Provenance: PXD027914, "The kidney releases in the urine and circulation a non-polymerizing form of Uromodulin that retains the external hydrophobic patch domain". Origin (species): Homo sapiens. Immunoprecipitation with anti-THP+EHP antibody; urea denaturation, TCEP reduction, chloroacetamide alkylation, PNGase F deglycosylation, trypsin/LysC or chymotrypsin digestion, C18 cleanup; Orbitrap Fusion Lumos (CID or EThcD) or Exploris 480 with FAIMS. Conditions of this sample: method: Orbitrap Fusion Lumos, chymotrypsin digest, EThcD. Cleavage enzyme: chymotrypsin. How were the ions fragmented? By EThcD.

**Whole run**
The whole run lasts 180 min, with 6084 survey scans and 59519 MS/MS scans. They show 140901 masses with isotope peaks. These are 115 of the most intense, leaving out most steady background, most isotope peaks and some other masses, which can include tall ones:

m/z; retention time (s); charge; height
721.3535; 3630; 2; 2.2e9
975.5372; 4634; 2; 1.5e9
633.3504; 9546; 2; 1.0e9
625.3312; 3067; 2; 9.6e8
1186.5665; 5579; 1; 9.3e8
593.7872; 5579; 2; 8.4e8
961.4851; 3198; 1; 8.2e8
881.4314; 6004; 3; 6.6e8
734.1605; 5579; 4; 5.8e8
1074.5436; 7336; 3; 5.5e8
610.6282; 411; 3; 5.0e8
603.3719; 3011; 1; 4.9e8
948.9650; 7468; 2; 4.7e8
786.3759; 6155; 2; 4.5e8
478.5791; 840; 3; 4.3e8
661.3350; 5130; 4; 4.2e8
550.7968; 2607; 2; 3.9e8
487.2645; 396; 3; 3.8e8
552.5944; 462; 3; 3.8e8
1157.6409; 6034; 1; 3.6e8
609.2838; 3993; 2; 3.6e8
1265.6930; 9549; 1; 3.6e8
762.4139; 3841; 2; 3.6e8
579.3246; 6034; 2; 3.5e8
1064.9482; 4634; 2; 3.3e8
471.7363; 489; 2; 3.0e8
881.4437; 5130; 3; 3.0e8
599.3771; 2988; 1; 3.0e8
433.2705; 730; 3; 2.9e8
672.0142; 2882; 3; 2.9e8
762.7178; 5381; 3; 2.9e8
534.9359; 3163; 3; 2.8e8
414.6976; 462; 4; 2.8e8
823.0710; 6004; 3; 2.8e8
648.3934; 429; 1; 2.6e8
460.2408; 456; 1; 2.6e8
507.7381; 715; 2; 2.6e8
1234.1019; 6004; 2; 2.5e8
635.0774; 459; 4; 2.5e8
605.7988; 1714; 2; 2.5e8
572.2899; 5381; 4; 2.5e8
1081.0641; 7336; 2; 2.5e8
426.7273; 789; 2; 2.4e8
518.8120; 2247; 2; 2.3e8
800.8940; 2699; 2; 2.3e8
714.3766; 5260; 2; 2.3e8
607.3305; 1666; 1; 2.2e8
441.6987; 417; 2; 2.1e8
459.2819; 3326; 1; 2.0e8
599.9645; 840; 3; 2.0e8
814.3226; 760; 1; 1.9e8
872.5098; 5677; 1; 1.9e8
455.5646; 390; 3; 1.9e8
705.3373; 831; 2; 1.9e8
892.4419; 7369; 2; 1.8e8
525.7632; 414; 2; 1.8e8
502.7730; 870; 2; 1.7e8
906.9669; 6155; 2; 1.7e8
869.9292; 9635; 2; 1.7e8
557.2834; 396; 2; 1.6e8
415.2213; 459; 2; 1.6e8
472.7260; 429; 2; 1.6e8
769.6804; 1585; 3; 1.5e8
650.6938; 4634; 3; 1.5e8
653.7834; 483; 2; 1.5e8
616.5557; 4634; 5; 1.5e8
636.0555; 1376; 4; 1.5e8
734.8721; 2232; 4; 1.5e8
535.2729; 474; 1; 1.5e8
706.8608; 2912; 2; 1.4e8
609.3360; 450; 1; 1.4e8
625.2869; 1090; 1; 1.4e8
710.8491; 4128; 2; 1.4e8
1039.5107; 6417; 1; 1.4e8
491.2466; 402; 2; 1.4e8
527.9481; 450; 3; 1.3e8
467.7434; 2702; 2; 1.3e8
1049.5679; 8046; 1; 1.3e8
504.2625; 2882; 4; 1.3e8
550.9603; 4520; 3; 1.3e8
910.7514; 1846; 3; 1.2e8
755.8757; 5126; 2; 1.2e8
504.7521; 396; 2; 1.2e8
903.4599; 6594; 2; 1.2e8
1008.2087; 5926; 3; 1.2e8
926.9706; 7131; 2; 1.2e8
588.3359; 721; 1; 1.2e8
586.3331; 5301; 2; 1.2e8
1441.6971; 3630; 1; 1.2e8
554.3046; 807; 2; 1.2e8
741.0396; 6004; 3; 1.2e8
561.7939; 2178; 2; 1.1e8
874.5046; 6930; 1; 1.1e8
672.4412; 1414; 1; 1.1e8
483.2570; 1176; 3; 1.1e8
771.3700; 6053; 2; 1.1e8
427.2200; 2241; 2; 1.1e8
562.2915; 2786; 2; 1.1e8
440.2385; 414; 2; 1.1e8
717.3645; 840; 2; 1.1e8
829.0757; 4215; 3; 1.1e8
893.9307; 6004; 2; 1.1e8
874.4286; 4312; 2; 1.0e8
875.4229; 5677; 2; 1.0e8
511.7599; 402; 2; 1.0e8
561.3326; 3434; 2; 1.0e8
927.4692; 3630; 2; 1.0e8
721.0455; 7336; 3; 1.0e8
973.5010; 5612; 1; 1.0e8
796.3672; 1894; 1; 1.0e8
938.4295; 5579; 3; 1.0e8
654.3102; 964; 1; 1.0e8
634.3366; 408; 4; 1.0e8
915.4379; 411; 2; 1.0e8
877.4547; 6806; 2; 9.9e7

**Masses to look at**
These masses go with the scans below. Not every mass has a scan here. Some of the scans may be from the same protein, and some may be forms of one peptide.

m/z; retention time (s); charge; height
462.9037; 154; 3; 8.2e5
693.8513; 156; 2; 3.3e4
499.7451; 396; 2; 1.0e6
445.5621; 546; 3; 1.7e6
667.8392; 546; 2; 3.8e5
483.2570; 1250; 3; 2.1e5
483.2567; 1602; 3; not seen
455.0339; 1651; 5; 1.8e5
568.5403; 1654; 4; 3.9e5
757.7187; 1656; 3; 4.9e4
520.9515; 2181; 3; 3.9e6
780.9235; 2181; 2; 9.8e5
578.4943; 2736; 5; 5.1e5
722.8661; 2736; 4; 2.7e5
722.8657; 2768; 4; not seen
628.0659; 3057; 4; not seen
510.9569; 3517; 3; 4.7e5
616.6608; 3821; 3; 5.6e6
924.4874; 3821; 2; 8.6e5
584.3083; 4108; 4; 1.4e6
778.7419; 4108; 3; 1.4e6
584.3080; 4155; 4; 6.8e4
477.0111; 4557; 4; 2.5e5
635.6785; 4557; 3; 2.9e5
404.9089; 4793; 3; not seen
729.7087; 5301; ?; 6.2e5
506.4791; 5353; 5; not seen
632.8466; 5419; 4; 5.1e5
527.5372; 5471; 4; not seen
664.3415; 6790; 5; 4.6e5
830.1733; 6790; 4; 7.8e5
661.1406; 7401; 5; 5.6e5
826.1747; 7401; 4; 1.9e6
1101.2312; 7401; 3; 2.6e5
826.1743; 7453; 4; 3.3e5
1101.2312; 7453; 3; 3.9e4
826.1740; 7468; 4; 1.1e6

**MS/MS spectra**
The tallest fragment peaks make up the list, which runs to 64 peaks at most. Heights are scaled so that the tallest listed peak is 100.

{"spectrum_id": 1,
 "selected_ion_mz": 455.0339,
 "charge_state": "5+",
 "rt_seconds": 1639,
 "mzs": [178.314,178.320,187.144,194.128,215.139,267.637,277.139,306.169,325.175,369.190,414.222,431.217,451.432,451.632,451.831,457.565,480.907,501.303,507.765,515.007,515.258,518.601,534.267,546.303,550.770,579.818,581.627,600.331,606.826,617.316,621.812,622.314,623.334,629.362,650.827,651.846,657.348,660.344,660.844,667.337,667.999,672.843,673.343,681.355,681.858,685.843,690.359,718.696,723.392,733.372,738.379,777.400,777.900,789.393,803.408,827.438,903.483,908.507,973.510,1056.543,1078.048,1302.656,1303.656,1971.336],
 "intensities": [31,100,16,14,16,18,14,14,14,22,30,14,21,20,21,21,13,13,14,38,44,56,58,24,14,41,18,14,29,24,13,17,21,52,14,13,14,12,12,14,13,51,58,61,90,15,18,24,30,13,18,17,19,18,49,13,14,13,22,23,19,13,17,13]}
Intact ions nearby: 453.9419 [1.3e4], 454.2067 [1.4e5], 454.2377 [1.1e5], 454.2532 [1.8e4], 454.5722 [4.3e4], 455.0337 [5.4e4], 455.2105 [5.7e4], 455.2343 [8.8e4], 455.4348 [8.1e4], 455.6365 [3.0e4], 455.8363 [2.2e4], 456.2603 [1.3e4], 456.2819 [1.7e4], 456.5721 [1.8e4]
Proposed peptide: TLPATQC(cam)LAGKSVTC(cam)HVKHY, probability 99%
Assigned peaks:
m/z 546.30: y4
m/z 431.22: z3
m/z 667.34: z5
m/z 621.81: z10²⁺
m/z 685.84: z12²⁺
m/z 457.57: z12³⁺
m/z 718.70: z19³⁺
m/z 215.14: b2
m/z 501.30: c5
m/z 629.36: c6
m/z 789.39: c7
m/z 973.51: c9
m/z 579.82: c11²⁺
m/z 623.33: c12²⁺
m/z 723.39: c14²⁺
m/z 803.41: c15²⁺
m/z 581.63: c16³⁺
m/z 657.35: c18³⁺
m/z 187.14: a2
m/z 451.43: parent-H2O⁵⁺
m/z 451.63: parent-NH3⁵⁺
m/z 451.83: parent-NH3⁵⁺ 13C
m/z 622.31: z10²⁺ 13C

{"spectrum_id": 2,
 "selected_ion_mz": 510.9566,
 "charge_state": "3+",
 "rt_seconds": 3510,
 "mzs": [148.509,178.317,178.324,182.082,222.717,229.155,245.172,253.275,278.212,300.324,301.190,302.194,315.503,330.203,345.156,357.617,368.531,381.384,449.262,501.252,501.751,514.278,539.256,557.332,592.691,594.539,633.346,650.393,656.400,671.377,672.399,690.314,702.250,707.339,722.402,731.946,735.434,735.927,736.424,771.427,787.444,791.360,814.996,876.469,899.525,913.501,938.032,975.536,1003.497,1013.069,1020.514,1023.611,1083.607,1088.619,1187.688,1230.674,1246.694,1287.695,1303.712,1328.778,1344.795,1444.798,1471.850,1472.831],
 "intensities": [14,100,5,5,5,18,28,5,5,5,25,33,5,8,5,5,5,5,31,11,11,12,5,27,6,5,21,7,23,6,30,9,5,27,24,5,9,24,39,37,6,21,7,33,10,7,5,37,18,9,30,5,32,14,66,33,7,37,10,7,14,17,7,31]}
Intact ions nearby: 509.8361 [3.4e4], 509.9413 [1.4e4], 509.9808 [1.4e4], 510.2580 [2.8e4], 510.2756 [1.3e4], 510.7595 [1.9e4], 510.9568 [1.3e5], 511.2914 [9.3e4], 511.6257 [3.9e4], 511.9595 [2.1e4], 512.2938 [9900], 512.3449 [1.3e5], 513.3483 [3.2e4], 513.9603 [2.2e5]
Proposed peptide: ARGFSPKDVLVRW, probability 99%
Assigned peaks:
m/z 787.44: y6
m/z 1246.69: y10
m/z 1303.71: y11
m/z 557.33: z4
m/z 656.40: z5
m/z 771.43: z6
m/z 899.53: z7
m/z 1083.61: z9
m/z 1230.67: z10
m/z 1287.70: z11
m/z 722.40: z12²⁺
m/z 245.17: c2
m/z 302.19: c3
m/z 449.26: c4
m/z 633.35: c6
m/z 876.47: c8
m/z 975.54: c9
m/z 1088.62: c10
m/z 1187.69: c11
m/z 672.40: c12²⁺
m/z 1444.80: z12+H
m/z 501.25: b5-H2O

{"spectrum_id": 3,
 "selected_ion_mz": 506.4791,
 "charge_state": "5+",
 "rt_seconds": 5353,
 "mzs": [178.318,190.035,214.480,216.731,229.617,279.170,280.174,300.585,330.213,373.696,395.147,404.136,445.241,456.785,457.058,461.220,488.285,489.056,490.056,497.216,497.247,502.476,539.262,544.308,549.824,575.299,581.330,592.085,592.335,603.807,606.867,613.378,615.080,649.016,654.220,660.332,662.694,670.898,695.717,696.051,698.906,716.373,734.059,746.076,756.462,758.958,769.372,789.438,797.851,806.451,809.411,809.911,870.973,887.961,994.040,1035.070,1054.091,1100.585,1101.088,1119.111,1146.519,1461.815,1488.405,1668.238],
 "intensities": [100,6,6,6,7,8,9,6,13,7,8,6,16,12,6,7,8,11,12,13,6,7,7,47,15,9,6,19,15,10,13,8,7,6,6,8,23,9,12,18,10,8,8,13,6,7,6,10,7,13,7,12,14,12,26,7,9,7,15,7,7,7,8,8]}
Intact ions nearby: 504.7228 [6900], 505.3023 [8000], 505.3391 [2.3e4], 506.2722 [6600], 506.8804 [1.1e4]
Proposed peptide: SPKDVLVRWLQGSQELPREKY, probability 99%
Assigned peaks:
m/z 575.30: y9²⁺
m/z 603.81: y10²⁺
m/z 789.44: z6
m/z 716.37: z12²⁺
m/z 809.41: z13²⁺
m/z 662.69: z16³⁺
m/z 695.72: z17³⁺
m/z 1100.59: z18²⁺
m/z 734.06: z18³⁺
m/z 330.21: c3
m/z 445.24: c4
m/z 544.31: c5
m/z 756.46: c7
m/z 456.79: c8²⁺
m/z 549.82: c9²⁺
m/z 698.91: c12²⁺
m/z 806.45: c14²⁺
m/z 870.97: c15²⁺
m/z 1054.09: c18²⁺
m/z 746.08: c19³⁺
m/z 1101.09: b19-H2O²⁺
m/z 696.05: z17³⁺ 13C
m/z 809.91: z13²⁺ 13C

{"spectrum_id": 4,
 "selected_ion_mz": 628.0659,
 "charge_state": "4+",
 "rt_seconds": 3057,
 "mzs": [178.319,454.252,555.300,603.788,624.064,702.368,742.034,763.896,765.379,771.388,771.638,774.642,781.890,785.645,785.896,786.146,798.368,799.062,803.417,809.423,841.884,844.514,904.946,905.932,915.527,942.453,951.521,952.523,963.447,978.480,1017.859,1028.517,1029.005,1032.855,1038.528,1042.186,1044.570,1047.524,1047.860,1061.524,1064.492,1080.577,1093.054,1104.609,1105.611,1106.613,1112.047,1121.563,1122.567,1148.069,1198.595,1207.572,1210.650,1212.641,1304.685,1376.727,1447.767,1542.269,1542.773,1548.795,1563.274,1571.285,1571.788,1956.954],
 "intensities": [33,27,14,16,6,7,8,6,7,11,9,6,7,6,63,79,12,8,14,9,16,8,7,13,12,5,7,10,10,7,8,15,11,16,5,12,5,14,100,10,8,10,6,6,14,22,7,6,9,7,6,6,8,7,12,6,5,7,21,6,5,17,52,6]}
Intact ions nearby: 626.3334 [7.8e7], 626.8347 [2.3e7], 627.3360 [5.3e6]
Proposed peptide: NHGKTFTC(cam)TAAYPESKTPLTATL, probability 99%
Assigned peaks:
m/z 844.51: y8
m/z 799.06: y22³⁺
m/z 915.53: z9
m/z 1044.57: z10
m/z 1304.69: z12
m/z 904.95: z17²⁺
m/z 978.48: z18²⁺
m/z 1029.01: z19²⁺
m/z 1093.05: z20²⁺
m/z 1121.56: z21²⁺
m/z 454.25: c4
m/z 555.30: c5
m/z 702.37: c6
m/z 803.42: c7
m/z 963.45: c8
m/z 1064.49: c9
m/z 603.79: c11²⁺
m/z 798.37: c14²⁺
m/z 841.88: c15²⁺
m/z 905.93: c16²⁺
m/z 1061.52: c19²⁺
m/z 1112.05: c20²⁺
m/z 765.38: c21³⁺
m/z 1376.73: z13+H
m/z 1447.77: z14+H
m/z 1956.95: z18+H

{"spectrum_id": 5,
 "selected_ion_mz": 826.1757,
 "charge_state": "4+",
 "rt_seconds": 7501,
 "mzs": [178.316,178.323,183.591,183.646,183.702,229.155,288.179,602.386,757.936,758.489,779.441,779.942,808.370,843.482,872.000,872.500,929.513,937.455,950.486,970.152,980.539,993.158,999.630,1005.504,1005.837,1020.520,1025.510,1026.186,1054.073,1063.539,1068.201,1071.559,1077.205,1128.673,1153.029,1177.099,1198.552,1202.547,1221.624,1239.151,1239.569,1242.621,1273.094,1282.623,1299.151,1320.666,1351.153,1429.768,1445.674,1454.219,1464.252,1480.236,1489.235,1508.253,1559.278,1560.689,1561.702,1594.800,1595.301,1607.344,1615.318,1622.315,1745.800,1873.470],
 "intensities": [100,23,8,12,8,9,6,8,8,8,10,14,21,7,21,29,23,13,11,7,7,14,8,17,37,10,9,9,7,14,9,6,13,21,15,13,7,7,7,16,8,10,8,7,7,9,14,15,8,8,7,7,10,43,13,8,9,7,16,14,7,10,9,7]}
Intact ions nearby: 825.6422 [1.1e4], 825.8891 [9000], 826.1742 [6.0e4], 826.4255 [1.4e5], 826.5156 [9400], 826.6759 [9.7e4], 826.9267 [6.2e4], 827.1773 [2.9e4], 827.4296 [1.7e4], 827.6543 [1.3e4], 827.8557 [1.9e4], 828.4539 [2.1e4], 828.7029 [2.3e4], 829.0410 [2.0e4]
Proposed peptide: AVTSILRVAAEDWKKGDTFSC(cam)MVGHEALPL, probability 99%
Assigned peaks:
m/z 229.16: y2
m/z 950.49: z9
m/z 1445.67: z13
m/z 1560.69: z14
m/z 1745.80: z16
m/z 937.46: z17²⁺
m/z 1273.09: z23²⁺
m/z 1351.15: z24²⁺
m/z 1005.50: z27³⁺
m/z 602.39: c6
m/z 758.49: c7
m/z 999.63: c10
m/z 1128.67: c11
m/z 1429.77: c13
m/z 779.44: c14²⁺
m/z 843.48: c15²⁺
m/z 872.00: c16²⁺
m/z 929.51: c17²⁺
m/z 1177.10: c21²⁺
m/z 1242.62: c22²⁺
m/z 1320.67: c24²⁺
m/z 1489.24: c27²⁺
m/z 993.16: c27³⁺
m/z 808.37: y15-H2O²⁺
m/z 1198.55: z11+H
m/z 1561.70: z14+H
m/z 288.18: c3-H
m/z 779.94: c14²⁺ 13C
m/z 872.50: c16²⁺ 13C
m/z 1005.84: z27³⁺ 13C

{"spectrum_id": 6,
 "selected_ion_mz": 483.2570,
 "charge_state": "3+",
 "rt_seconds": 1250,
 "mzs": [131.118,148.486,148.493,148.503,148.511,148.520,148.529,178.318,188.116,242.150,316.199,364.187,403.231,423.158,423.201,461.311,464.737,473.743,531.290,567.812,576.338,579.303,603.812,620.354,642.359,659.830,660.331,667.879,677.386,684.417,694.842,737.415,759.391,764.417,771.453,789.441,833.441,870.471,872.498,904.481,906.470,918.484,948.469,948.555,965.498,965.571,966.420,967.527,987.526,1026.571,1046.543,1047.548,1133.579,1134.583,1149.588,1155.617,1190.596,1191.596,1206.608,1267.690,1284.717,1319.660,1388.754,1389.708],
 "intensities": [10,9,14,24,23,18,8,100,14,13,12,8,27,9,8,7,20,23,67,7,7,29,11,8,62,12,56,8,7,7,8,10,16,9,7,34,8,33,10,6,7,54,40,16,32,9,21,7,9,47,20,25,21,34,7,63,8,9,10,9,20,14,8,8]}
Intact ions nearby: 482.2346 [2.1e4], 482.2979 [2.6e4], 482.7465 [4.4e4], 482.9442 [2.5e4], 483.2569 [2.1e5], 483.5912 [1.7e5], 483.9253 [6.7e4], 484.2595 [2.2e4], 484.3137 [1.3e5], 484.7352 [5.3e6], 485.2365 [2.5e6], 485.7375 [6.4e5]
Proposed peptide: LQGSQELPREKY, probability 99%
Assigned peaks:
m/z 1149.59: y9
m/z 1206.61: y10
m/z 603.81: y10²⁺
m/z 423.20: z3
m/z 579.30: z4
m/z 789.44: z6
m/z 918.48: z7
m/z 1046.54: z8
m/z 1133.58: z9
m/z 1190.60: z10
m/z 659.83: z11²⁺
m/z 242.15: b2
m/z 131.12: c1
m/z 316.20: c3
m/z 403.23: c4
m/z 531.29: c5
m/z 660.33: c6
m/z 870.47: c8
m/z 1026.57: c9
m/z 1155.62: c10
m/z 642.36: c11²⁺
m/z 1047.55: z8+H
m/z 1134.58: z9+H
m/z 1191.60: z10+H
m/z 1319.66: z11+H

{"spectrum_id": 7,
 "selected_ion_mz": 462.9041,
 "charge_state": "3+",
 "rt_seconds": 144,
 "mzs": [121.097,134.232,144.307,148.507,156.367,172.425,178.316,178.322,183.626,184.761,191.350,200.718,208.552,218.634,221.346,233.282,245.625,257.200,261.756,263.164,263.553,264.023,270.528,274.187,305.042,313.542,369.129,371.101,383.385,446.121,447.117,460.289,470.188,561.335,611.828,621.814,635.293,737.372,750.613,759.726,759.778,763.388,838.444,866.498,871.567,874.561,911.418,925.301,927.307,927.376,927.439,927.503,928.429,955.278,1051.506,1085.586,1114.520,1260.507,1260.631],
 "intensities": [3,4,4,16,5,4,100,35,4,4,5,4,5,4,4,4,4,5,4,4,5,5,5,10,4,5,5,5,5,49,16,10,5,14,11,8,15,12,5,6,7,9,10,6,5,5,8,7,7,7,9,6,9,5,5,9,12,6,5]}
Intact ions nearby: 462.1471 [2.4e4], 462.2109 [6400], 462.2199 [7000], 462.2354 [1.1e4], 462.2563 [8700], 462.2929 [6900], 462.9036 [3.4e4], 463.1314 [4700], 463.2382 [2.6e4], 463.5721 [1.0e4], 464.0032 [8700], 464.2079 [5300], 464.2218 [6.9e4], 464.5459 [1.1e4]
Proposed peptide: AGKSVTC(cam)HVKHY, probability 90%
Assigned peaks:
m/z 928.43: z7
m/z 1114.52: z9
m/z 621.81: z10²⁺
m/z 274.19: c3
m/z 460.29: c5
m/z 561.34: c6
m/z 1085.59: c10
m/z 611.83: c11²⁺

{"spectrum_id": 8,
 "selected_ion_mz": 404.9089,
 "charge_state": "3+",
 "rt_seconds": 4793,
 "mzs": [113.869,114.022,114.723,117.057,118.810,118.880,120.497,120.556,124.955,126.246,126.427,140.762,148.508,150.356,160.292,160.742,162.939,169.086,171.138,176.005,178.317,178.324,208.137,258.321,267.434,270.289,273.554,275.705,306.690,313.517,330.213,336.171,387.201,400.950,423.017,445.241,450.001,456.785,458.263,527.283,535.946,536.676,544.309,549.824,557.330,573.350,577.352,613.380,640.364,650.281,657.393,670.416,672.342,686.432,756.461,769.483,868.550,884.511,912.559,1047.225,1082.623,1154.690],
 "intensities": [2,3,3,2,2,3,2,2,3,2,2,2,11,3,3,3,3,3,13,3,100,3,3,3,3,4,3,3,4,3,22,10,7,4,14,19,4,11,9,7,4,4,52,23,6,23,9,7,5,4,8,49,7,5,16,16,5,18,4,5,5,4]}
Against scan 3, this peptide measures about 1315.65 Da lighter. The peaks in common include that scan's c3, c4, c5, c7, c8²⁺ and c9²⁺.
Proposed peptide: SPKDVLVRWL, probability 99%
Assigned peaks:
m/z 573.35: y4
m/z 686.43: y5
m/z 458.26: z3
m/z 557.33: z4
m/z 670.42: z5
m/z 769.48: z6
m/z 884.51: z7
m/z 527.28: b5
m/z 640.36: b6
m/z 330.21: c3
m/z 445.24: c4
m/z 544.31: c5
m/z 657.39: c6
m/z 756.46: c7
m/z 912.56: c8
m/z 456.79: c8²⁺
m/z 549.82: c9²⁺

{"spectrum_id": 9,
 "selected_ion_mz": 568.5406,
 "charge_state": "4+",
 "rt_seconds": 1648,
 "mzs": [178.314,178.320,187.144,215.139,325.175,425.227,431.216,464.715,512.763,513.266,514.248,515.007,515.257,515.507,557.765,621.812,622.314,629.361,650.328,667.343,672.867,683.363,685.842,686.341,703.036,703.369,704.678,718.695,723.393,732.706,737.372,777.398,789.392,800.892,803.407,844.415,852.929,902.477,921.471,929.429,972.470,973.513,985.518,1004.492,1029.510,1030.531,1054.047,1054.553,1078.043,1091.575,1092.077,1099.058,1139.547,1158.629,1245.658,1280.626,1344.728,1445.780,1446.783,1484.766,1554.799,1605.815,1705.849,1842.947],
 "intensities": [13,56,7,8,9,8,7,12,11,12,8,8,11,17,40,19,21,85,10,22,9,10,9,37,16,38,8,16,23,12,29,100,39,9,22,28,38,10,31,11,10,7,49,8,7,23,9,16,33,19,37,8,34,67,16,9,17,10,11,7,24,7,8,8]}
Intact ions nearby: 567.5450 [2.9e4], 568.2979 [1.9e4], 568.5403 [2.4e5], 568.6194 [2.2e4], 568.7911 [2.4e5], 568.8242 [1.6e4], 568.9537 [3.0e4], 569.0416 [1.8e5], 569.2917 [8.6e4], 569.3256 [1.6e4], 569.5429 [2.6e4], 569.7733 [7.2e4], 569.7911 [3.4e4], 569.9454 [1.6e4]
The same neutral mass as scan 1, at another charge and at about the same time. The peaks in common include scan 1's c9, c14²⁺, c15²⁺, z3, z5, z10²⁺, z12²⁺ and z19³⁺.
Proposed peptide: TLPATQC(cam)LAGKSVTC(cam)HVKHY, probability 99%
Assigned peaks:
m/z 683.36: y5
m/z 686.34: y18³⁺
m/z 515.01: y18⁴⁺
m/z 431.22: z3
m/z 667.34: z5
m/z 464.72: z7²⁺
m/z 514.25: z8²⁺
m/z 557.77: z9²⁺
m/z 621.81: z10²⁺
m/z 650.33: z11²⁺
m/z 685.84: z12²⁺
m/z 972.47: z17²⁺
m/z 718.70: z19³⁺
m/z 215.14: b2
m/z 629.36: c6
m/z 789.39: c7
m/z 902.48: c8
m/z 973.51: c9
m/z 1030.53: c10
m/z 1158.63: c11
m/z 1245.66: c12
m/z 1344.73: c13
m/z 672.87: c13²⁺
m/z 1445.78: c14
m/z 723.39: c14²⁺
m/z 1605.82: c15
m/z 803.41: c15²⁺
m/z 921.47: c17²⁺
m/z 985.52: c18²⁺
m/z 1054.05: c19²⁺
m/z 703.04: c19³⁺
m/z 929.43: z7+H
m/z 1484.77: z13+H
m/z 187.14: a2
m/z 515.26: y18⁴⁺ 13C
m/z 515.51: y18⁴⁺ 13C2
m/z 622.31: z10²⁺ 13C
m/z 703.37: c19³⁺ 13C
m/z 1054.55: c19²⁺ 13C
m/z 1446.78: c14 13C

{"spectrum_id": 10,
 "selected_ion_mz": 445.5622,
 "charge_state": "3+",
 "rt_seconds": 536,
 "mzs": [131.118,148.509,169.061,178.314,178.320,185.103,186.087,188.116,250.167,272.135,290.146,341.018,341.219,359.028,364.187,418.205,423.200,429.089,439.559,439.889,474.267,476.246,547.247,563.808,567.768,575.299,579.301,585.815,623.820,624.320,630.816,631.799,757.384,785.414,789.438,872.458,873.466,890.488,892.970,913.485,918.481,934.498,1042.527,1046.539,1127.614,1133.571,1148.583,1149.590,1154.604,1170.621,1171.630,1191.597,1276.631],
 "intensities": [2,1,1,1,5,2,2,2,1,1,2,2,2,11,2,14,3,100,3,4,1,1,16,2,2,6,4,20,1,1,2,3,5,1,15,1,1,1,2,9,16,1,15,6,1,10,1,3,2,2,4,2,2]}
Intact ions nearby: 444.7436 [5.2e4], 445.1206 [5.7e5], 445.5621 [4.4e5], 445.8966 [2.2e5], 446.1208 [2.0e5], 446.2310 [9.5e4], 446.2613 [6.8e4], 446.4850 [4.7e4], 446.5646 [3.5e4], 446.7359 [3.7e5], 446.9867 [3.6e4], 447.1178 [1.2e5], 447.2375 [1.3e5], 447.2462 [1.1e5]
Against scan 6, this peptide measures about 113.08 Da lighter. The peaks in common include that scan's y9, z3, z4, z6, z7, z8 and z9. Shifted by that mass: that scan's c4 to 290.15 (c3 here), c5 to 418.21 (c4 here), c6 to 547.25 (c5 here), c8 to 757.38 (c7 here), c9 to 913.49 (c8 here).
Proposed peptide: QGSQELPREKY, probability 99%
Assigned peaks:
m/z 934.50: y7
m/z 1149.59: y9
m/z 575.30: y9²⁺
m/z 423.20: z3
m/z 579.30: z4
m/z 789.44: z6
m/z 918.48: z7
m/z 1046.54: z8
m/z 1133.57: z9
m/z 186.09: b2
m/z 290.15: c3
m/z 418.21: c4
m/z 547.25: c5
m/z 757.38: c7
m/z 913.49: c8
m/z 1042.53: c9
m/z 1170.62: c10
m/z 585.82: c10²⁺
m/z 1191.60: z10+H
m/z 169.06: b2-NH3
m/z 439.56: parent-H2O³⁺
m/z 439.89: parent-NH3³⁺

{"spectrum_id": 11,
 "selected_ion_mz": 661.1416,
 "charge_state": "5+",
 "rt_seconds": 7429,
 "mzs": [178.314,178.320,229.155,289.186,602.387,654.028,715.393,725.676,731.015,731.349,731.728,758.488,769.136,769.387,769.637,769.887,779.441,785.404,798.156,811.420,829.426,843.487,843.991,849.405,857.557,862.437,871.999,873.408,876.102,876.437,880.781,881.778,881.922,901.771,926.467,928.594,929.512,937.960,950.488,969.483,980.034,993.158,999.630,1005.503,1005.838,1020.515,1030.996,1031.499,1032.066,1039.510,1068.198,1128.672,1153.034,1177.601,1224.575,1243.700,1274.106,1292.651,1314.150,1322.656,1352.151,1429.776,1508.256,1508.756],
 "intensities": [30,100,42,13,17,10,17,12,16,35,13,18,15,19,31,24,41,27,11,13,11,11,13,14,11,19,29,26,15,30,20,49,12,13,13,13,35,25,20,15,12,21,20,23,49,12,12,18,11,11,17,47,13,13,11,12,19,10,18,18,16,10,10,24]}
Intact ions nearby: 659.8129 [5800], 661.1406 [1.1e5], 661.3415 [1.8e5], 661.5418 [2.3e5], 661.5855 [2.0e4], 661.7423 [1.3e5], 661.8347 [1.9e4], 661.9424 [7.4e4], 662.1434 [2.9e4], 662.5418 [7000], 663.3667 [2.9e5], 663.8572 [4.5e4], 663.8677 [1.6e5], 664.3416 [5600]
Same neutral mass as scan 5, in a different charge state. Recurring here: that scan's c14²⁺, c15²⁺, c16²⁺, c17²⁺, c27³⁺, y2, z9 and z27³⁺.
Proposed peptide: AVTSILRVAAEDWKKGDTFSC(cam)MVGHEALPL, probability 99%
Assigned peaks:
m/z 229.16: y2
m/z 731.35: y13²⁺
m/z 731.02: y19³⁺
m/z 950.49: z9
m/z 873.41: z16²⁺
m/z 725.68: z19³⁺
m/z 1005.50: z27³⁺
m/z 289.19: c3
m/z 602.39: c6
m/z 758.49: c7
m/z 857.56: c8
m/z 928.59: c9
m/z 999.63: c10
m/z 1128.67: c11
m/z 1243.70: c12
m/z 1429.78: c13
m/z 715.39: c13²⁺
m/z 779.44: c14²⁺
m/z 843.49: c15²⁺
m/z 872.00: c16²⁺
m/z 929.51: c17²⁺
m/z 980.03: c18²⁺
m/z 731.73: c20³⁺
m/z 880.78: c24³⁺
m/z 926.47: c25³⁺
m/z 969.48: c26³⁺
m/z 993.16: c27³⁺
m/z 843.99: c15²⁺ 13C
m/z 1005.84: z27³⁺ 13C

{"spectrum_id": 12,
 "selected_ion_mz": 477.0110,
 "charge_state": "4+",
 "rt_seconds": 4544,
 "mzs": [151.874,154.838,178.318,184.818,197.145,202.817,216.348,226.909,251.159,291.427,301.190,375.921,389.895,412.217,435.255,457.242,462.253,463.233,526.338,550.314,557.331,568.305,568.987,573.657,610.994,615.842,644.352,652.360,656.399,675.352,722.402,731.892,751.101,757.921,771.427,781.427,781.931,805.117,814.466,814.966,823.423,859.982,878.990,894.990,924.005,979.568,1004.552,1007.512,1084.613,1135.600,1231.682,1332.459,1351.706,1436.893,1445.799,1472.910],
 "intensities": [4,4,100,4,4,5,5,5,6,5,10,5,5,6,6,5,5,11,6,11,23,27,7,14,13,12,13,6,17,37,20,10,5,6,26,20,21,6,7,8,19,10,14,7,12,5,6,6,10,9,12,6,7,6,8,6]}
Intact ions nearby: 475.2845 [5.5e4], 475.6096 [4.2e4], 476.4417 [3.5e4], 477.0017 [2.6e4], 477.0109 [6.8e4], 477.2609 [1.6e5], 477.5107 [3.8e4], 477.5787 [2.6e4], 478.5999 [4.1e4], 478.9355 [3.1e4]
Relative to scan 2, this peptide measures about 374.17 Da heavier. Recurring here: that scan's z4, z5, z6 and z12²⁺. Shifted by that mass: scan 2's c4 to 823.42 (c7 here), c6 to 1007.51 (c9 here).
Proposed peptide: TC(cam)LARGFSPKDVLVRW, probability 99%
Assigned peaks:
m/z 550.31: y9²⁺
m/z 652.36: y11²⁺
m/z 557.33: z4
m/z 656.40: z5
m/z 771.43: z6
m/z 615.84: z10²⁺
m/z 644.35: z11²⁺
m/z 722.40: z12²⁺
m/z 757.92: z13²⁺
m/z 814.47: z14²⁺
m/z 463.23: c4
m/z 823.42: c7
m/z 412.22: c7²⁺
m/z 1007.51: c9
m/z 1135.60: c10
m/z 568.31: c10²⁺
m/z 675.35: c12²⁺
m/z 731.89: c13²⁺
m/z 781.43: c14²⁺
m/z 1084.61: z9+H
m/z 1231.68: z10+H
m/z 781.93: c14²⁺ 13C
m/z 814.97: z14²⁺ 13C

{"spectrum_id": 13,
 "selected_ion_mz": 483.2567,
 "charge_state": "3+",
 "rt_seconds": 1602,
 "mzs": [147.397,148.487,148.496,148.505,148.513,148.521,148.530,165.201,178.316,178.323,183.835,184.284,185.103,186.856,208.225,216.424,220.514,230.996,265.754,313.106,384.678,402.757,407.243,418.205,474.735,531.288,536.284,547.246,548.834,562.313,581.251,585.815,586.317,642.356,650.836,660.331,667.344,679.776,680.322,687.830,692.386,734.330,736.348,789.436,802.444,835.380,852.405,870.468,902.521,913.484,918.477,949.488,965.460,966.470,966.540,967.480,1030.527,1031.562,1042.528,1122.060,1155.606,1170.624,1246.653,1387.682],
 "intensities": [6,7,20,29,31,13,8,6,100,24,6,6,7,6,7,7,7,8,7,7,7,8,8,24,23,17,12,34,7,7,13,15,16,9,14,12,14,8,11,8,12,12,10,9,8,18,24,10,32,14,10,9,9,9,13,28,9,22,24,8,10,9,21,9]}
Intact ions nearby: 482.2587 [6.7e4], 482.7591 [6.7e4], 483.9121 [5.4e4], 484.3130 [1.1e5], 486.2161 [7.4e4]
Compared with scan 10, this peptide measures about 113.08 Da heavier. Shared peaks include that scan's c4, c5, c8, c9, c10 and c10²⁺. Moved by the same mass: that scan's z3 to 536.28 (z4 here), z4 to 692.39 (z5 here), z6 to 902.52 (z7 here), z7 to 1031.56 (z8 here), z9 to 1246.65 (z10 here).
Proposed peptide: QGSQELPREKYL, probability 99%
Assigned peaks:
m/z 407.24: z3
m/z 536.28: z4
m/z 692.39: z5
m/z 789.44: z6
m/z 902.52: z7
m/z 1031.56: z8
m/z 1246.65: z10
m/z 418.21: c4
m/z 547.25: c5
m/z 660.33: c6
m/z 913.48: c8
m/z 1042.53: c9
m/z 1170.62: c10
m/z 585.82: c10²⁺
m/z 667.34: c11²⁺
m/z 586.32: c10²⁺ 13C

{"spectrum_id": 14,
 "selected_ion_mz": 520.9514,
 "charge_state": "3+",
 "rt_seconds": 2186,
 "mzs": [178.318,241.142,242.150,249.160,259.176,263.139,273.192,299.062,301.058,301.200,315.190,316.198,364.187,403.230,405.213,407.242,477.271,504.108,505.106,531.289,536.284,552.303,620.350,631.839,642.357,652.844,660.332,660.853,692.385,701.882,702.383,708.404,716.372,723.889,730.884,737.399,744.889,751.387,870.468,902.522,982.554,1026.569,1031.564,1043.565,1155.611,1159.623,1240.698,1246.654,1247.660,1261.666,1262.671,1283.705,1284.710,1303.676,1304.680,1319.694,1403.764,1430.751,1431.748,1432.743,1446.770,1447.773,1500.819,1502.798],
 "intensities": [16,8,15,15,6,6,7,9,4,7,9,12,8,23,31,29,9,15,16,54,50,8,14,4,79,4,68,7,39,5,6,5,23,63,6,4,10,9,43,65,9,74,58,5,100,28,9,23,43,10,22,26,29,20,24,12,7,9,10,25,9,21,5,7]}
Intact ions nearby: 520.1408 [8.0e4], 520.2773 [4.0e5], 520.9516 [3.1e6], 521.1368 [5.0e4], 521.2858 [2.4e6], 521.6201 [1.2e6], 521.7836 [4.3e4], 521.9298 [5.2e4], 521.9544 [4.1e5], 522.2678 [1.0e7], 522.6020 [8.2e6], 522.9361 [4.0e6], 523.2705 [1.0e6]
Against scan 6, the neutral mass is about 113.08 Da heavier. Shared peaks include scan 6's c3, c4, c5, c6, c8, c9, c10 and c11²⁺. Moved by the same mass: scan 6's y9 to 1262.67 (y10 here), y10 to 1319.69 (y11 here), z3 to 536.28 (z4 here), z4 to 692.39 (z5 here), z6 to 902.52 (z7 here).
Proposed peptide: LQGSQELPREKYL, probability 99%
Assigned peaks:
m/z 552.30: y4
m/z 708.40: y5
m/z 1262.67: y10
m/z 631.84: y10²⁺
m/z 1319.69: y11
m/z 407.24: z3
m/z 536.28: z4
m/z 692.39: z5
m/z 902.52: z7
m/z 1031.56: z8
m/z 1159.62: z9
m/z 1246.65: z10
m/z 1303.68: z11
m/z 1431.75: z12
m/z 716.37: z12²⁺
m/z 242.15: b2
m/z 259.18: c2
m/z 316.20: c3
m/z 403.23: c4
m/z 531.29: c5
m/z 660.33: c6
m/z 870.47: c8
m/z 1026.57: c9
m/z 1155.61: c10
m/z 1283.71: c11
m/z 642.36: c11²⁺
m/z 1446.77: c12
m/z 723.89: c12²⁺
m/z 1247.66: z10+H
m/z 1304.68: z11+H
m/z 1432.74: z12+H
m/z 315.19: c3-H
m/z 1284.71: c11 13C

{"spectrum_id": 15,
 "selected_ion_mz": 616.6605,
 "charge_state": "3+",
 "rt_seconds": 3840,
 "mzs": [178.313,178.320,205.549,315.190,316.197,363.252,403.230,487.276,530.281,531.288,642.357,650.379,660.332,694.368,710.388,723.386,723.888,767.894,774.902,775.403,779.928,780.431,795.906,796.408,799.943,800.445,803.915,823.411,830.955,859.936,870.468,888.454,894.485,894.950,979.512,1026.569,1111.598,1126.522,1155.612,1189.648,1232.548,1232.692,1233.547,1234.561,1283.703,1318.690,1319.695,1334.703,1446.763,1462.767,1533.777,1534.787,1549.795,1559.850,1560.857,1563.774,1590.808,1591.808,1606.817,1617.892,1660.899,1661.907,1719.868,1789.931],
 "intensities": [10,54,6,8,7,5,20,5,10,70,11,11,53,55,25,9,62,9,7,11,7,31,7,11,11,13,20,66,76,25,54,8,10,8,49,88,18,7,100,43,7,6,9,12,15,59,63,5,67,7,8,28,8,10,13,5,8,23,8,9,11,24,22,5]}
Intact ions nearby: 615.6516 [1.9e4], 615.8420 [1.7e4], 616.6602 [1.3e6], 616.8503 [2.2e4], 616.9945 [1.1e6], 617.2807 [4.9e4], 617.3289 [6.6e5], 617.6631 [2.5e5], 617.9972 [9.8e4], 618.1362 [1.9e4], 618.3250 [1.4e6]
Against scan 14, this peptide measures about 287.13 Da heavier. Recurring here: that scan's c6, c8, c9, c10, c11, c11²⁺, c12 and c12²⁺. Moved by the same mass, divided by the ion's charge: that scan's y10 to 1549.80 (y12 here), y10²⁺ to 775.40 (y12²⁺ here), y11 to 1606.82 (y13 here), z3 to 694.37 (z5 here), z4 to 823.41 (z6 here).
Proposed peptide: LQGSQELPREKYLTW, probability 99%
Assigned peaks:
m/z 710.39: y5
m/z 1334.70: y10
m/z 1462.77: y11
m/z 1549.80: y12
m/z 775.40: y12²⁺
m/z 1606.82: y13
m/z 803.92: y13²⁺
m/z 694.37: z5
m/z 823.41: z6
m/z 979.51: z7
m/z 1189.65: z9
m/z 1318.69: z10
m/z 1533.78: z12
m/z 1590.81: z13
m/z 795.91: z13²⁺
m/z 859.94: z14²⁺
m/z 316.20: c3
m/z 403.23: c4
m/z 531.29: c5
m/z 660.33: c6
m/z 870.47: c8
m/z 1026.57: c9
m/z 1155.61: c10
m/z 1283.70: c11
m/z 642.36: c11²⁺
m/z 1446.76: c12
m/z 723.89: c12²⁺
m/z 1559.85: c13
m/z 780.43: c13²⁺
m/z 1660.90: c14
m/z 830.96: c14²⁺
m/z 1319.70: z10+H
m/z 1534.79: z12+H
m/z 1591.81: z13+H
m/z 1719.87: z14+H
m/z 315.19: c3-H
m/z 530.28: c5-H
m/z 796.41: z13²⁺ 13C
m/z 1560.86: c13 13C

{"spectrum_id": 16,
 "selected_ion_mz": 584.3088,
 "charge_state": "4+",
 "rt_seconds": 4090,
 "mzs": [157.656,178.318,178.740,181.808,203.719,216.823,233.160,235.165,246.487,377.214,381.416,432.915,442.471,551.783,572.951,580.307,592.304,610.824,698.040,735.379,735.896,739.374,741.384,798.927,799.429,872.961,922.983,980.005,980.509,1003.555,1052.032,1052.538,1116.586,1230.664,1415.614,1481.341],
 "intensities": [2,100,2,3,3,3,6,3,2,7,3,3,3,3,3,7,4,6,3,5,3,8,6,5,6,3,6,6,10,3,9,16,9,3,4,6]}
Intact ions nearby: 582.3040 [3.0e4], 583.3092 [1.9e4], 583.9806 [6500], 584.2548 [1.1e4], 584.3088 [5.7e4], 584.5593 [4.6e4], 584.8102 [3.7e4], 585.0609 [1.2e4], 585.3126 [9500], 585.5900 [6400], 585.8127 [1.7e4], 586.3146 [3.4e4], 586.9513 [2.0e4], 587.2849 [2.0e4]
Proposed peptide: SKSGNTFRPEVHLLPPPSEEL, probability 90%
Assigned peaks:
m/z 1230.66: y11
m/z 798.93: z14²⁺
m/z 922.98: z16²⁺
m/z 980.01: z17²⁺
m/z 1052.03: z19²⁺
m/z 233.16: c2
m/z 377.21: c4
m/z 592.30: c6
m/z 739.37: c7
m/z 610.82: c11²⁺
m/z 735.90: c13²⁺
m/z 1116.59: z10+H
m/z 799.43: z14²⁺ 13C
m/z 980.51: z17²⁺ 13C
m/z 1052.54: z19²⁺ 13C

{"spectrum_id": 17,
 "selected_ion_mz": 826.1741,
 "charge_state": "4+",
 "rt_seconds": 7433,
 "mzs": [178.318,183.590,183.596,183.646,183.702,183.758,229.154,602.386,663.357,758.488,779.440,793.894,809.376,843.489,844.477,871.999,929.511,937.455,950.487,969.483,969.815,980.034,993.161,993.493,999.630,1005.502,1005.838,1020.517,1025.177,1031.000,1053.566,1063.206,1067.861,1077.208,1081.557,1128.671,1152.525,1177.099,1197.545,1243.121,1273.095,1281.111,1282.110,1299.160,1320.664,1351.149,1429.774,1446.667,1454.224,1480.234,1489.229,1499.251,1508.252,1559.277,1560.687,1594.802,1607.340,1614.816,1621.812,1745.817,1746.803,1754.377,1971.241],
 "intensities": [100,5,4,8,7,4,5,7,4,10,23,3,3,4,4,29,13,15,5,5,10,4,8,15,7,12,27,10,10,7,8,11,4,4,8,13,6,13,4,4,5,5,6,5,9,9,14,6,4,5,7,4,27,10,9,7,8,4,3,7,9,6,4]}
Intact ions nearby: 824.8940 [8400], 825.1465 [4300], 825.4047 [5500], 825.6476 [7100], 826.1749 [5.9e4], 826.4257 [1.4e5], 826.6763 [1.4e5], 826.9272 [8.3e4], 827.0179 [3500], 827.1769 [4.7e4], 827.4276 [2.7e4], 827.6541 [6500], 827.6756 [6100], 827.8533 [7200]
Same neutral mass as scan 11, at another charge and at about the same time. The peaks in common include scan 11's c16²⁺, c17²⁺, c18²⁺, c26³⁺, c27³⁺, y2, z9 and z27³⁺.
Proposed peptide: AVTSILRVAAEDWKKGDTFSC(cam)MVGHEALPL, probability 99%
Assigned peaks:
m/z 229.15: y2
m/z 1281.11: y23²⁺
m/z 663.36: z6
m/z 950.49: z9
m/z 1197.55: z11
m/z 1560.69: z14
m/z 1745.82: z16
m/z 937.46: z17²⁺
m/z 1152.53: z20²⁺
m/z 1273.10: z23²⁺
m/z 1351.15: z24²⁺
m/z 1005.50: z27³⁺
m/z 1025.18: b28³⁺
m/z 602.39: c6
m/z 758.49: c7
m/z 999.63: c10
m/z 1128.67: c11
m/z 1429.77: c13
m/z 779.44: c14²⁺
m/z 843.49: c15²⁺
m/z 872.00: c16²⁺
m/z 929.51: c17²⁺
m/z 980.03: c18²⁺
m/z 1053.57: c19²⁺
m/z 1177.10: c21²⁺
m/z 1320.66: c24²⁺
m/z 969.48: c26³⁺
m/z 1489.23: c27²⁺
m/z 993.16: c27³⁺
m/z 1063.21: c29³⁺
m/z 1446.67: z13+H
m/z 969.82: c26³⁺ 13C
m/z 993.49: c27³⁺ 13C
m/z 1005.84: z27³⁺ 13C

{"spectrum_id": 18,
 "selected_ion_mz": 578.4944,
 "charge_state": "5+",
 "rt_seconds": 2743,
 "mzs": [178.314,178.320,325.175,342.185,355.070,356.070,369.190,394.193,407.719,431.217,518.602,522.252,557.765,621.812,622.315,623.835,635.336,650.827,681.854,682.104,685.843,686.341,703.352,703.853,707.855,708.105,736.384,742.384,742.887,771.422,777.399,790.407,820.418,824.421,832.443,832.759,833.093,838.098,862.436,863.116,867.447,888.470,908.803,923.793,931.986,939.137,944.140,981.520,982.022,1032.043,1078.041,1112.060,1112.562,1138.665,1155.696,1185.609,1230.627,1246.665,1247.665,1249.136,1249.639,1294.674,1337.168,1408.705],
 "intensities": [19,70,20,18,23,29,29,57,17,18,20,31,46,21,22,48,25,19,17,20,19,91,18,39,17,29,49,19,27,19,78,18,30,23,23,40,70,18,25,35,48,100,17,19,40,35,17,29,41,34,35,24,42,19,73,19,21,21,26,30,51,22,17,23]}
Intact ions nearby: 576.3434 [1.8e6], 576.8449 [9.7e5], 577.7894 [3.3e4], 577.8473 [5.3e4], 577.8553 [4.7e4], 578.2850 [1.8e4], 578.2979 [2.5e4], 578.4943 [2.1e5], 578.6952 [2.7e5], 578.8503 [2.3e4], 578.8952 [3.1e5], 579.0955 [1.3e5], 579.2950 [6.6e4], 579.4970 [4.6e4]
Relative to scan 9, the neutral mass is about 617.30 Da heavier. Recurring here: that scan's y18³⁺, z3, z9²⁺, z10²⁺ and z12²⁺. Shifted by that mass, divided by the ion's charge: scan 9's b2 to 832.44 (b8 here), c6 to 1246.67 (c12 here), c13²⁺ to 981.52 (c19²⁺ here), c14²⁺ to 1032.04 (c20²⁺ here), c15²⁺ to 1112.06 (c21²⁺ here).
Proposed peptide: TTSSQLTLPATQC(cam)LAGKSVTC(cam)HVKHY, probability 99%
Assigned peaks:
m/z 342.19: y5²⁺
m/z 686.34: y18³⁺
m/z 838.10: y22³⁺
m/z 431.22: z3
m/z 557.77: z9²⁺
m/z 621.81: z10²⁺
m/z 685.84: z12²⁺
m/z 742.38: z13²⁺
m/z 832.76: z22³⁺
m/z 832.44: b8
m/z 394.19: c4
m/z 522.25: c5
m/z 635.34: c6
m/z 736.38: c7
m/z 1246.67: c12
m/z 888.47: c17²⁺
m/z 931.99: c18²⁺
m/z 981.52: c19²⁺
m/z 1032.04: c20²⁺
m/z 1112.06: c21²⁺
m/z 820.42: c23³⁺
m/z 863.12: c24³⁺
m/z 908.80: c25³⁺
m/z 622.32: z10²⁺ 13C
m/z 742.89: z13²⁺ 13C
m/z 833.09: z22³⁺ 13C
m/z 982.02: c19²⁺ 13C
m/z 1112.56: c21²⁺ 13C
m/z 1247.67: c12 13C

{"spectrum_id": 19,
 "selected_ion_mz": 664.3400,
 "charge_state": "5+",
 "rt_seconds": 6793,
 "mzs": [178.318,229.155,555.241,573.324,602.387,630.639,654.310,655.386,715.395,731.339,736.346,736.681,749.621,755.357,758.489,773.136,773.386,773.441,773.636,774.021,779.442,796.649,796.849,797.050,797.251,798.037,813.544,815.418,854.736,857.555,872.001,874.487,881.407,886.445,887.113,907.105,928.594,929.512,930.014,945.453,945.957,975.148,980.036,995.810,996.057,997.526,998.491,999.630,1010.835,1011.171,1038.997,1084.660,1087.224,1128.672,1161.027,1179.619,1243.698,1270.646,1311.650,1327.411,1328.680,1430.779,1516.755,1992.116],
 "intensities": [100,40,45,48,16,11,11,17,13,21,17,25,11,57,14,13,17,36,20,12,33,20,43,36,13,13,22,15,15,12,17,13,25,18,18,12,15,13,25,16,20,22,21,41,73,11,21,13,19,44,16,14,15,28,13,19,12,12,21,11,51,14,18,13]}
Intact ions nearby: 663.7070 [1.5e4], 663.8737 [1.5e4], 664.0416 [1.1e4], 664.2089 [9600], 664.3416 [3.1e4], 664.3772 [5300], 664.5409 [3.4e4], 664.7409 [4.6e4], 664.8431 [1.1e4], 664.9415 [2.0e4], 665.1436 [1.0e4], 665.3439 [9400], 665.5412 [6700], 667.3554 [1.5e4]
Compared with scan 5, the neutral mass is about 15.99 Da heavier. Shared peaks include that scan's c6, c7, c10, c11, c14²⁺, c16²⁺, c17²⁺ and y2. Shifted by that mass, divided by the ion's charge: that scan's c27³⁺ to 998.49, z17²⁺ to 945.45, z27³⁺ to 1010.84.
Proposed peptide: AVTSILRVAAEDWKKGDTFSC(cam)M(ox)VGHEALPL, probability 99%
Assigned peaks:
m/z 229.16: y2
m/z 736.35: y19³⁺
m/z 731.34: z13²⁺
m/z 881.41: z16²⁺
m/z 945.45: z17²⁺
m/z 630.64: z17³⁺
m/z 774.02: z20³⁺
m/z 1010.84: z27³⁺
m/z 602.39: c6
m/z 758.49: c7
m/z 857.56: c8
m/z 928.59: c9
m/z 999.63: c10
m/z 1128.67: c11
m/z 1243.70: c12
m/z 715.40: c13²⁺
m/z 779.44: c14²⁺
m/z 872.00: c16²⁺
m/z 929.51: c17²⁺
m/z 980.04: c18²⁺
m/z 998.49: c27³⁺
m/z 736.68: y19³⁺ 13C
m/z 930.01: c17²⁺ 13C
m/z 945.96: z17²⁺ 13C
m/z 1011.17: z27³⁺ 13C

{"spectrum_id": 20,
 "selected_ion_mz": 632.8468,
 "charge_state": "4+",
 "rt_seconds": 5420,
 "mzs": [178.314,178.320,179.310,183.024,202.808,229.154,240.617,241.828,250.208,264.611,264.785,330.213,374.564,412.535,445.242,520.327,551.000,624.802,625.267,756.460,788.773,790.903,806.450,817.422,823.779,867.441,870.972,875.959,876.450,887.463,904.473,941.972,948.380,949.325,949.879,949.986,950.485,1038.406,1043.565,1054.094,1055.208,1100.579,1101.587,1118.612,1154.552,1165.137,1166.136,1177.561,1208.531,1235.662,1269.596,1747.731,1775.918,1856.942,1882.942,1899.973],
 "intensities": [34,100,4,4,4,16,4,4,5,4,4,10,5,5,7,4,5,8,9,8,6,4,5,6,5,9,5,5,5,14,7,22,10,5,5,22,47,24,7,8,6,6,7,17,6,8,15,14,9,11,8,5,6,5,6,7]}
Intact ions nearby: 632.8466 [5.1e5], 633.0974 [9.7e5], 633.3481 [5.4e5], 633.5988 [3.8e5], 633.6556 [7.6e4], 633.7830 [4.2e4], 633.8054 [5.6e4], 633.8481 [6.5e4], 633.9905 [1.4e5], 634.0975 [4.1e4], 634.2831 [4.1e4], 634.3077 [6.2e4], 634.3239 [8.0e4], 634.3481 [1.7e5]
The same neutral mass as scan 3, in a different charge state. Recurring here: that scan's c3, c4, c7, c14²⁺, c15²⁺, c18²⁺ and z18²⁺.
Proposed peptide: SPKDVLVRWLQGSQELPREKY, probability 90%
Assigned peaks:
m/z 817.42: y13²⁺
m/z 887.46: z14²⁺
m/z 1100.58: z18²⁺
m/z 330.21: c3
m/z 445.24: c4
m/z 756.46: c7
m/z 806.45: c14²⁺
m/z 870.97: c15²⁺
m/z 1054.09: c18²⁺
m/z 1118.61: c19²⁺
m/z 788.77: c20³⁺
m/z 1101.59: b19-NH3²⁺
m/z 1165.14: b20-H2O²⁺

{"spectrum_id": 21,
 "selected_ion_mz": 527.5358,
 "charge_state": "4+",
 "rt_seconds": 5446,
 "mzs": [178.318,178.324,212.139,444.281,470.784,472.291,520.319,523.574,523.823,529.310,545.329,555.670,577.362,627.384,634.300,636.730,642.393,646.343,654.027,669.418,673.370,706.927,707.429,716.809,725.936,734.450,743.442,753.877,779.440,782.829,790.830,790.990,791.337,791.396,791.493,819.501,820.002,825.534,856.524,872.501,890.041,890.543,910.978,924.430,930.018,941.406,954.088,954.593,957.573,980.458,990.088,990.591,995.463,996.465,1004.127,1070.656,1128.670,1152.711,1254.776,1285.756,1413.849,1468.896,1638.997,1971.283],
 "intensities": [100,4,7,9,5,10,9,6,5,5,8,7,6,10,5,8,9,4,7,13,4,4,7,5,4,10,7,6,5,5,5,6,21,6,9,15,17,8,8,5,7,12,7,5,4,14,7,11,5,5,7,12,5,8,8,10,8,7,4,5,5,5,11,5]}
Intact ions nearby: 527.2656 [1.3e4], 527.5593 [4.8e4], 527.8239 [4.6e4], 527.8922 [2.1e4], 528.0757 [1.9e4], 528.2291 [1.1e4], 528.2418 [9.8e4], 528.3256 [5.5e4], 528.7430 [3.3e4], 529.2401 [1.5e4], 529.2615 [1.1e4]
Compared with scan 17, the neutral mass is about 1194.55 Da lighter. The peaks in common include that scan's c11 and c14²⁺. Moved by the same mass, divided by the ion's charge: that scan's z24²⁺ to 753.88 (z13²⁺ here).
Proposed peptide: AVTSILRVAAEDWKKGDTF, probability 90%
Assigned peaks:
m/z 634.30: y11²⁺
m/z 646.34: y17³⁺
m/z 980.46: z8
m/z 753.88: z13²⁺
m/z 1128.67: c11
m/z 779.44: c14²⁺

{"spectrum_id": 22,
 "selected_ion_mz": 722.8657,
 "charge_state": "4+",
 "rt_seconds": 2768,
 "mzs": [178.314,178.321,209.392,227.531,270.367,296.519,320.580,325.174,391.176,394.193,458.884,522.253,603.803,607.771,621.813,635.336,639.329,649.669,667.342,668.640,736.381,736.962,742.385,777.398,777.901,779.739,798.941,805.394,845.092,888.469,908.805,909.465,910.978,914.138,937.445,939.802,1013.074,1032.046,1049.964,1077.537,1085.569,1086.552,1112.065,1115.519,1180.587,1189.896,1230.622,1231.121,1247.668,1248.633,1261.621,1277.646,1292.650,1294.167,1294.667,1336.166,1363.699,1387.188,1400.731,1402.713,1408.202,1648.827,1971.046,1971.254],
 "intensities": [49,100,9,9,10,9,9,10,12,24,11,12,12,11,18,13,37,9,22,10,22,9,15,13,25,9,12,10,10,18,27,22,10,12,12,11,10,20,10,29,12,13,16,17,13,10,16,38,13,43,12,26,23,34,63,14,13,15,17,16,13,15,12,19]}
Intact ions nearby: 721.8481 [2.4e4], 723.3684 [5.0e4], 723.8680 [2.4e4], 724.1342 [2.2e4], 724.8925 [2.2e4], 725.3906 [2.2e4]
Same neutral mass as scan 18, in a different charge state and at about the same time. The peaks in common include that scan's c6, c7, c17²⁺, c20²⁺, c21²⁺, c25³⁺, z10²⁺ and z13²⁺.
Proposed peptide: TTSSQLTLPATQC(cam)LAGKSVTC(cam)HVKHY, probability 90%
Assigned peaks:
m/z 667.34: z5
m/z 621.81: z10²⁺
m/z 742.39: z13²⁺
m/z 1077.54: z19²⁺
m/z 1248.63: z22²⁺
m/z 394.19: c4
m/z 522.25: c5
m/z 635.34: c6
m/z 736.38: c7
m/z 888.47: c17²⁺
m/z 1032.05: c20²⁺
m/z 1112.07: c21²⁺
m/z 1180.59: c22²⁺
m/z 1294.17: c24²⁺
m/z 908.81: c25³⁺
m/z 1294.67: c24²⁺ 13C

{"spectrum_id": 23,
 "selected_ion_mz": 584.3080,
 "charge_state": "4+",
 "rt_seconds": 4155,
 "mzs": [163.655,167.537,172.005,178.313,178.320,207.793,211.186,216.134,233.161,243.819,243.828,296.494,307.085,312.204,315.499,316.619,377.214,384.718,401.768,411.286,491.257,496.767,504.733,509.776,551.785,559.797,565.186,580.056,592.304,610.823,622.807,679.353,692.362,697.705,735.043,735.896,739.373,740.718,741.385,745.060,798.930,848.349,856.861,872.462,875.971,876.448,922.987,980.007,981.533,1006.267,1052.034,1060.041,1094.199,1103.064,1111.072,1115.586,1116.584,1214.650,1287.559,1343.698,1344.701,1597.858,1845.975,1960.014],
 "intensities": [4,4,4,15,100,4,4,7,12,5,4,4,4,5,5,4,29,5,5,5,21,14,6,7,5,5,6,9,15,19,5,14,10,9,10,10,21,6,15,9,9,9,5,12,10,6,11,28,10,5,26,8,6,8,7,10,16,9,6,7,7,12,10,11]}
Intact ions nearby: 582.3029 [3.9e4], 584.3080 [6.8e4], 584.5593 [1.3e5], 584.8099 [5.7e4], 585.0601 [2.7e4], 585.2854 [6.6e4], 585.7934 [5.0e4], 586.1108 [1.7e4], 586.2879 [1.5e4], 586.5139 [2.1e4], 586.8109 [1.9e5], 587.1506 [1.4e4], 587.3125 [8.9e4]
Same precursor as scan 16. Recurring here: that scan's c6, c7, c11²⁺, c13²⁺, z14²⁺, z16²⁺, z17²⁺ and z19²⁺.
Proposed peptide: SKSGNTFRPEVHLLPPPSEEL, probability 99%
Assigned peaks:
m/z 1060.04: y19²⁺
m/z 1115.59: z10
m/z 1214.65: z11
m/z 1343.70: z12
m/z 798.93: z14²⁺
m/z 872.46: z15²⁺
m/z 922.99: z16²⁺
m/z 980.01: z17²⁺
m/z 1052.03: z19²⁺
m/z 216.13: b2
m/z 735.04: b20³⁺
m/z 233.16: c2
m/z 377.21: c4
m/z 491.26: c5
m/z 592.30: c6
m/z 739.37: c7
m/z 496.77: c9²⁺
m/z 610.82: c11²⁺
m/z 679.35: c12²⁺
m/z 735.90: c13²⁺
m/z 981.53: c18²⁺
m/z 697.71: c19³⁺
m/z 740.72: c20³⁺
m/z 1344.70: z12+H
m/z 1597.86: z14+H
m/z 1845.98: z16+H
m/z 1960.01: z17+H
m/z 580.06: parent-NH3⁴⁺

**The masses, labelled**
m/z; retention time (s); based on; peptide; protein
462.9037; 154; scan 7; AGKSVTC(cam)HVKHY; IGHA1
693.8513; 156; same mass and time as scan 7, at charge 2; AGKSVTC(cam)HVKHY; IGHA1
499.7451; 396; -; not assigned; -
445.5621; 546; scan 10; QGSQELPREKY; IGHA1 (or a close relative)
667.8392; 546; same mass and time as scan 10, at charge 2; QGSQELPREKY; IGHA1 (or a close relative)
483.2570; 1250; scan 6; LQGSQELPREKY; IGHA1 (or a close relative)
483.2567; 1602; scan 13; QGSQELPREKYL; IGHA1 (or a close relative)
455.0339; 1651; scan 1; TLPATQC(cam)LAGKSVTC(cam)HVKHY; IGHA1
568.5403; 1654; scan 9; TLPATQC(cam)LAGKSVTC(cam)HVKHY; IGHA1
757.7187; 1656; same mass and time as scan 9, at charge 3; TLPATQC(cam)LAGKSVTC(cam)HVKHY; IGHA1
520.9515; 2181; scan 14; LQGSQELPREKYL; IGHA1 (or a close relative)
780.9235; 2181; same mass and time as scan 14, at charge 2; LQGSQELPREKYL; IGHA1 (or a close relative)
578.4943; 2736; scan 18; TTSSQLTLPATQC(cam)LAGKSVTC(cam)HVKHY; IGHA1
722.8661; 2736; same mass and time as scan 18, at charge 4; TTSSQLTLPATQC(cam)LAGKSVTC(cam)HVKHY; IGHA1
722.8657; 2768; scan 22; TTSSQLTLPATQC(cam)LAGKSVTC(cam)HVKHY; IGHA1
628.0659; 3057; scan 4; NHGKTFTC(cam)TAAYPESKTPLTATL; IGHA1
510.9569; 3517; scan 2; ARGFSPKDVLVRW; IGHA1 (or a close relative)
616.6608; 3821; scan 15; LQGSQELPREKYLTW; IGHA1 (or a close relative)
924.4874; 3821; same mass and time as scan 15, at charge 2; LQGSQELPREKYLTW; IGHA1 (or a close relative)
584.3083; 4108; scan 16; SKSGNTFRPEVHLLPPPSEEL; IGHA1
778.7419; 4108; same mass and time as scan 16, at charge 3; SKSGNTFRPEVHLLPPPSEEL; IGHA1
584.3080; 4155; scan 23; SKSGNTFRPEVHLLPPPSEEL; IGHA1
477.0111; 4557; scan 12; TC(cam)LARGFSPKDVLVRW; IGHA1 (or a close relative)
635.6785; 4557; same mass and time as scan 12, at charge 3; TC(cam)LARGFSPKDVLVRW; IGHA1 (or a close relative)
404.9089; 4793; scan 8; SPKDVLVRWL; IGHA1 (or a close relative)
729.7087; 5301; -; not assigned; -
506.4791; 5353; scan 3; SPKDVLVRWLQGSQELPREKY; IGHA1 (or a close relative)
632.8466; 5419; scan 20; SPKDVLVRWLQGSQELPREKY; IGHA1 (or a close relative)
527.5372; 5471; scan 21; AVTSILRVAAEDWKKGDTF; IGHA1
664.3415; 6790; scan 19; AVTSILRVAAEDWKKGDTFSC(cam)M(ox)VGHEALPL; IGHA1
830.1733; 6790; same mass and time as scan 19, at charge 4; AVTSILRVAAEDWKKGDTFSC(cam)M(ox)VGHEALPL; IGHA1
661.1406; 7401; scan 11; AVTSILRVAAEDWKKGDTFSC(cam)MVGHEALPL; IGHA1
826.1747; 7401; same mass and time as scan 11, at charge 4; AVTSILRVAAEDWKKGDTFSC(cam)MVGHEALPL; IGHA1
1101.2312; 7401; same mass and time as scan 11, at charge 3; AVTSILRVAAEDWKKGDTFSC(cam)MVGHEALPL; IGHA1
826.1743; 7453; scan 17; AVTSILRVAAEDWKKGDTFSC(cam)MVGHEALPL; IGHA1
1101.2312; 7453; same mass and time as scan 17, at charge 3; AVTSILRVAAEDWKKGDTFSC(cam)MVGHEALPL; IGHA1
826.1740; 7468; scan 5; AVTSILRVAAEDWKKGDTFSC(cam)MVGHEALPL; IGHA1

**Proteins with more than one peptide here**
- Scans 1, 2, 3, 4, 5, 6, 7, 8, 9, 10, 11, 12, 13, 14, 15, 16, 17, 18, 19, 20, 21, 22 and 23: 16 peptides of Immunoglobulin heavy constant alpha 1 (IGHA1, P01876). These scans cover residues 65-90, 197-240, 249-279 and 293-322 of its 398 residues. 9 of the peptides could also come from a close relative.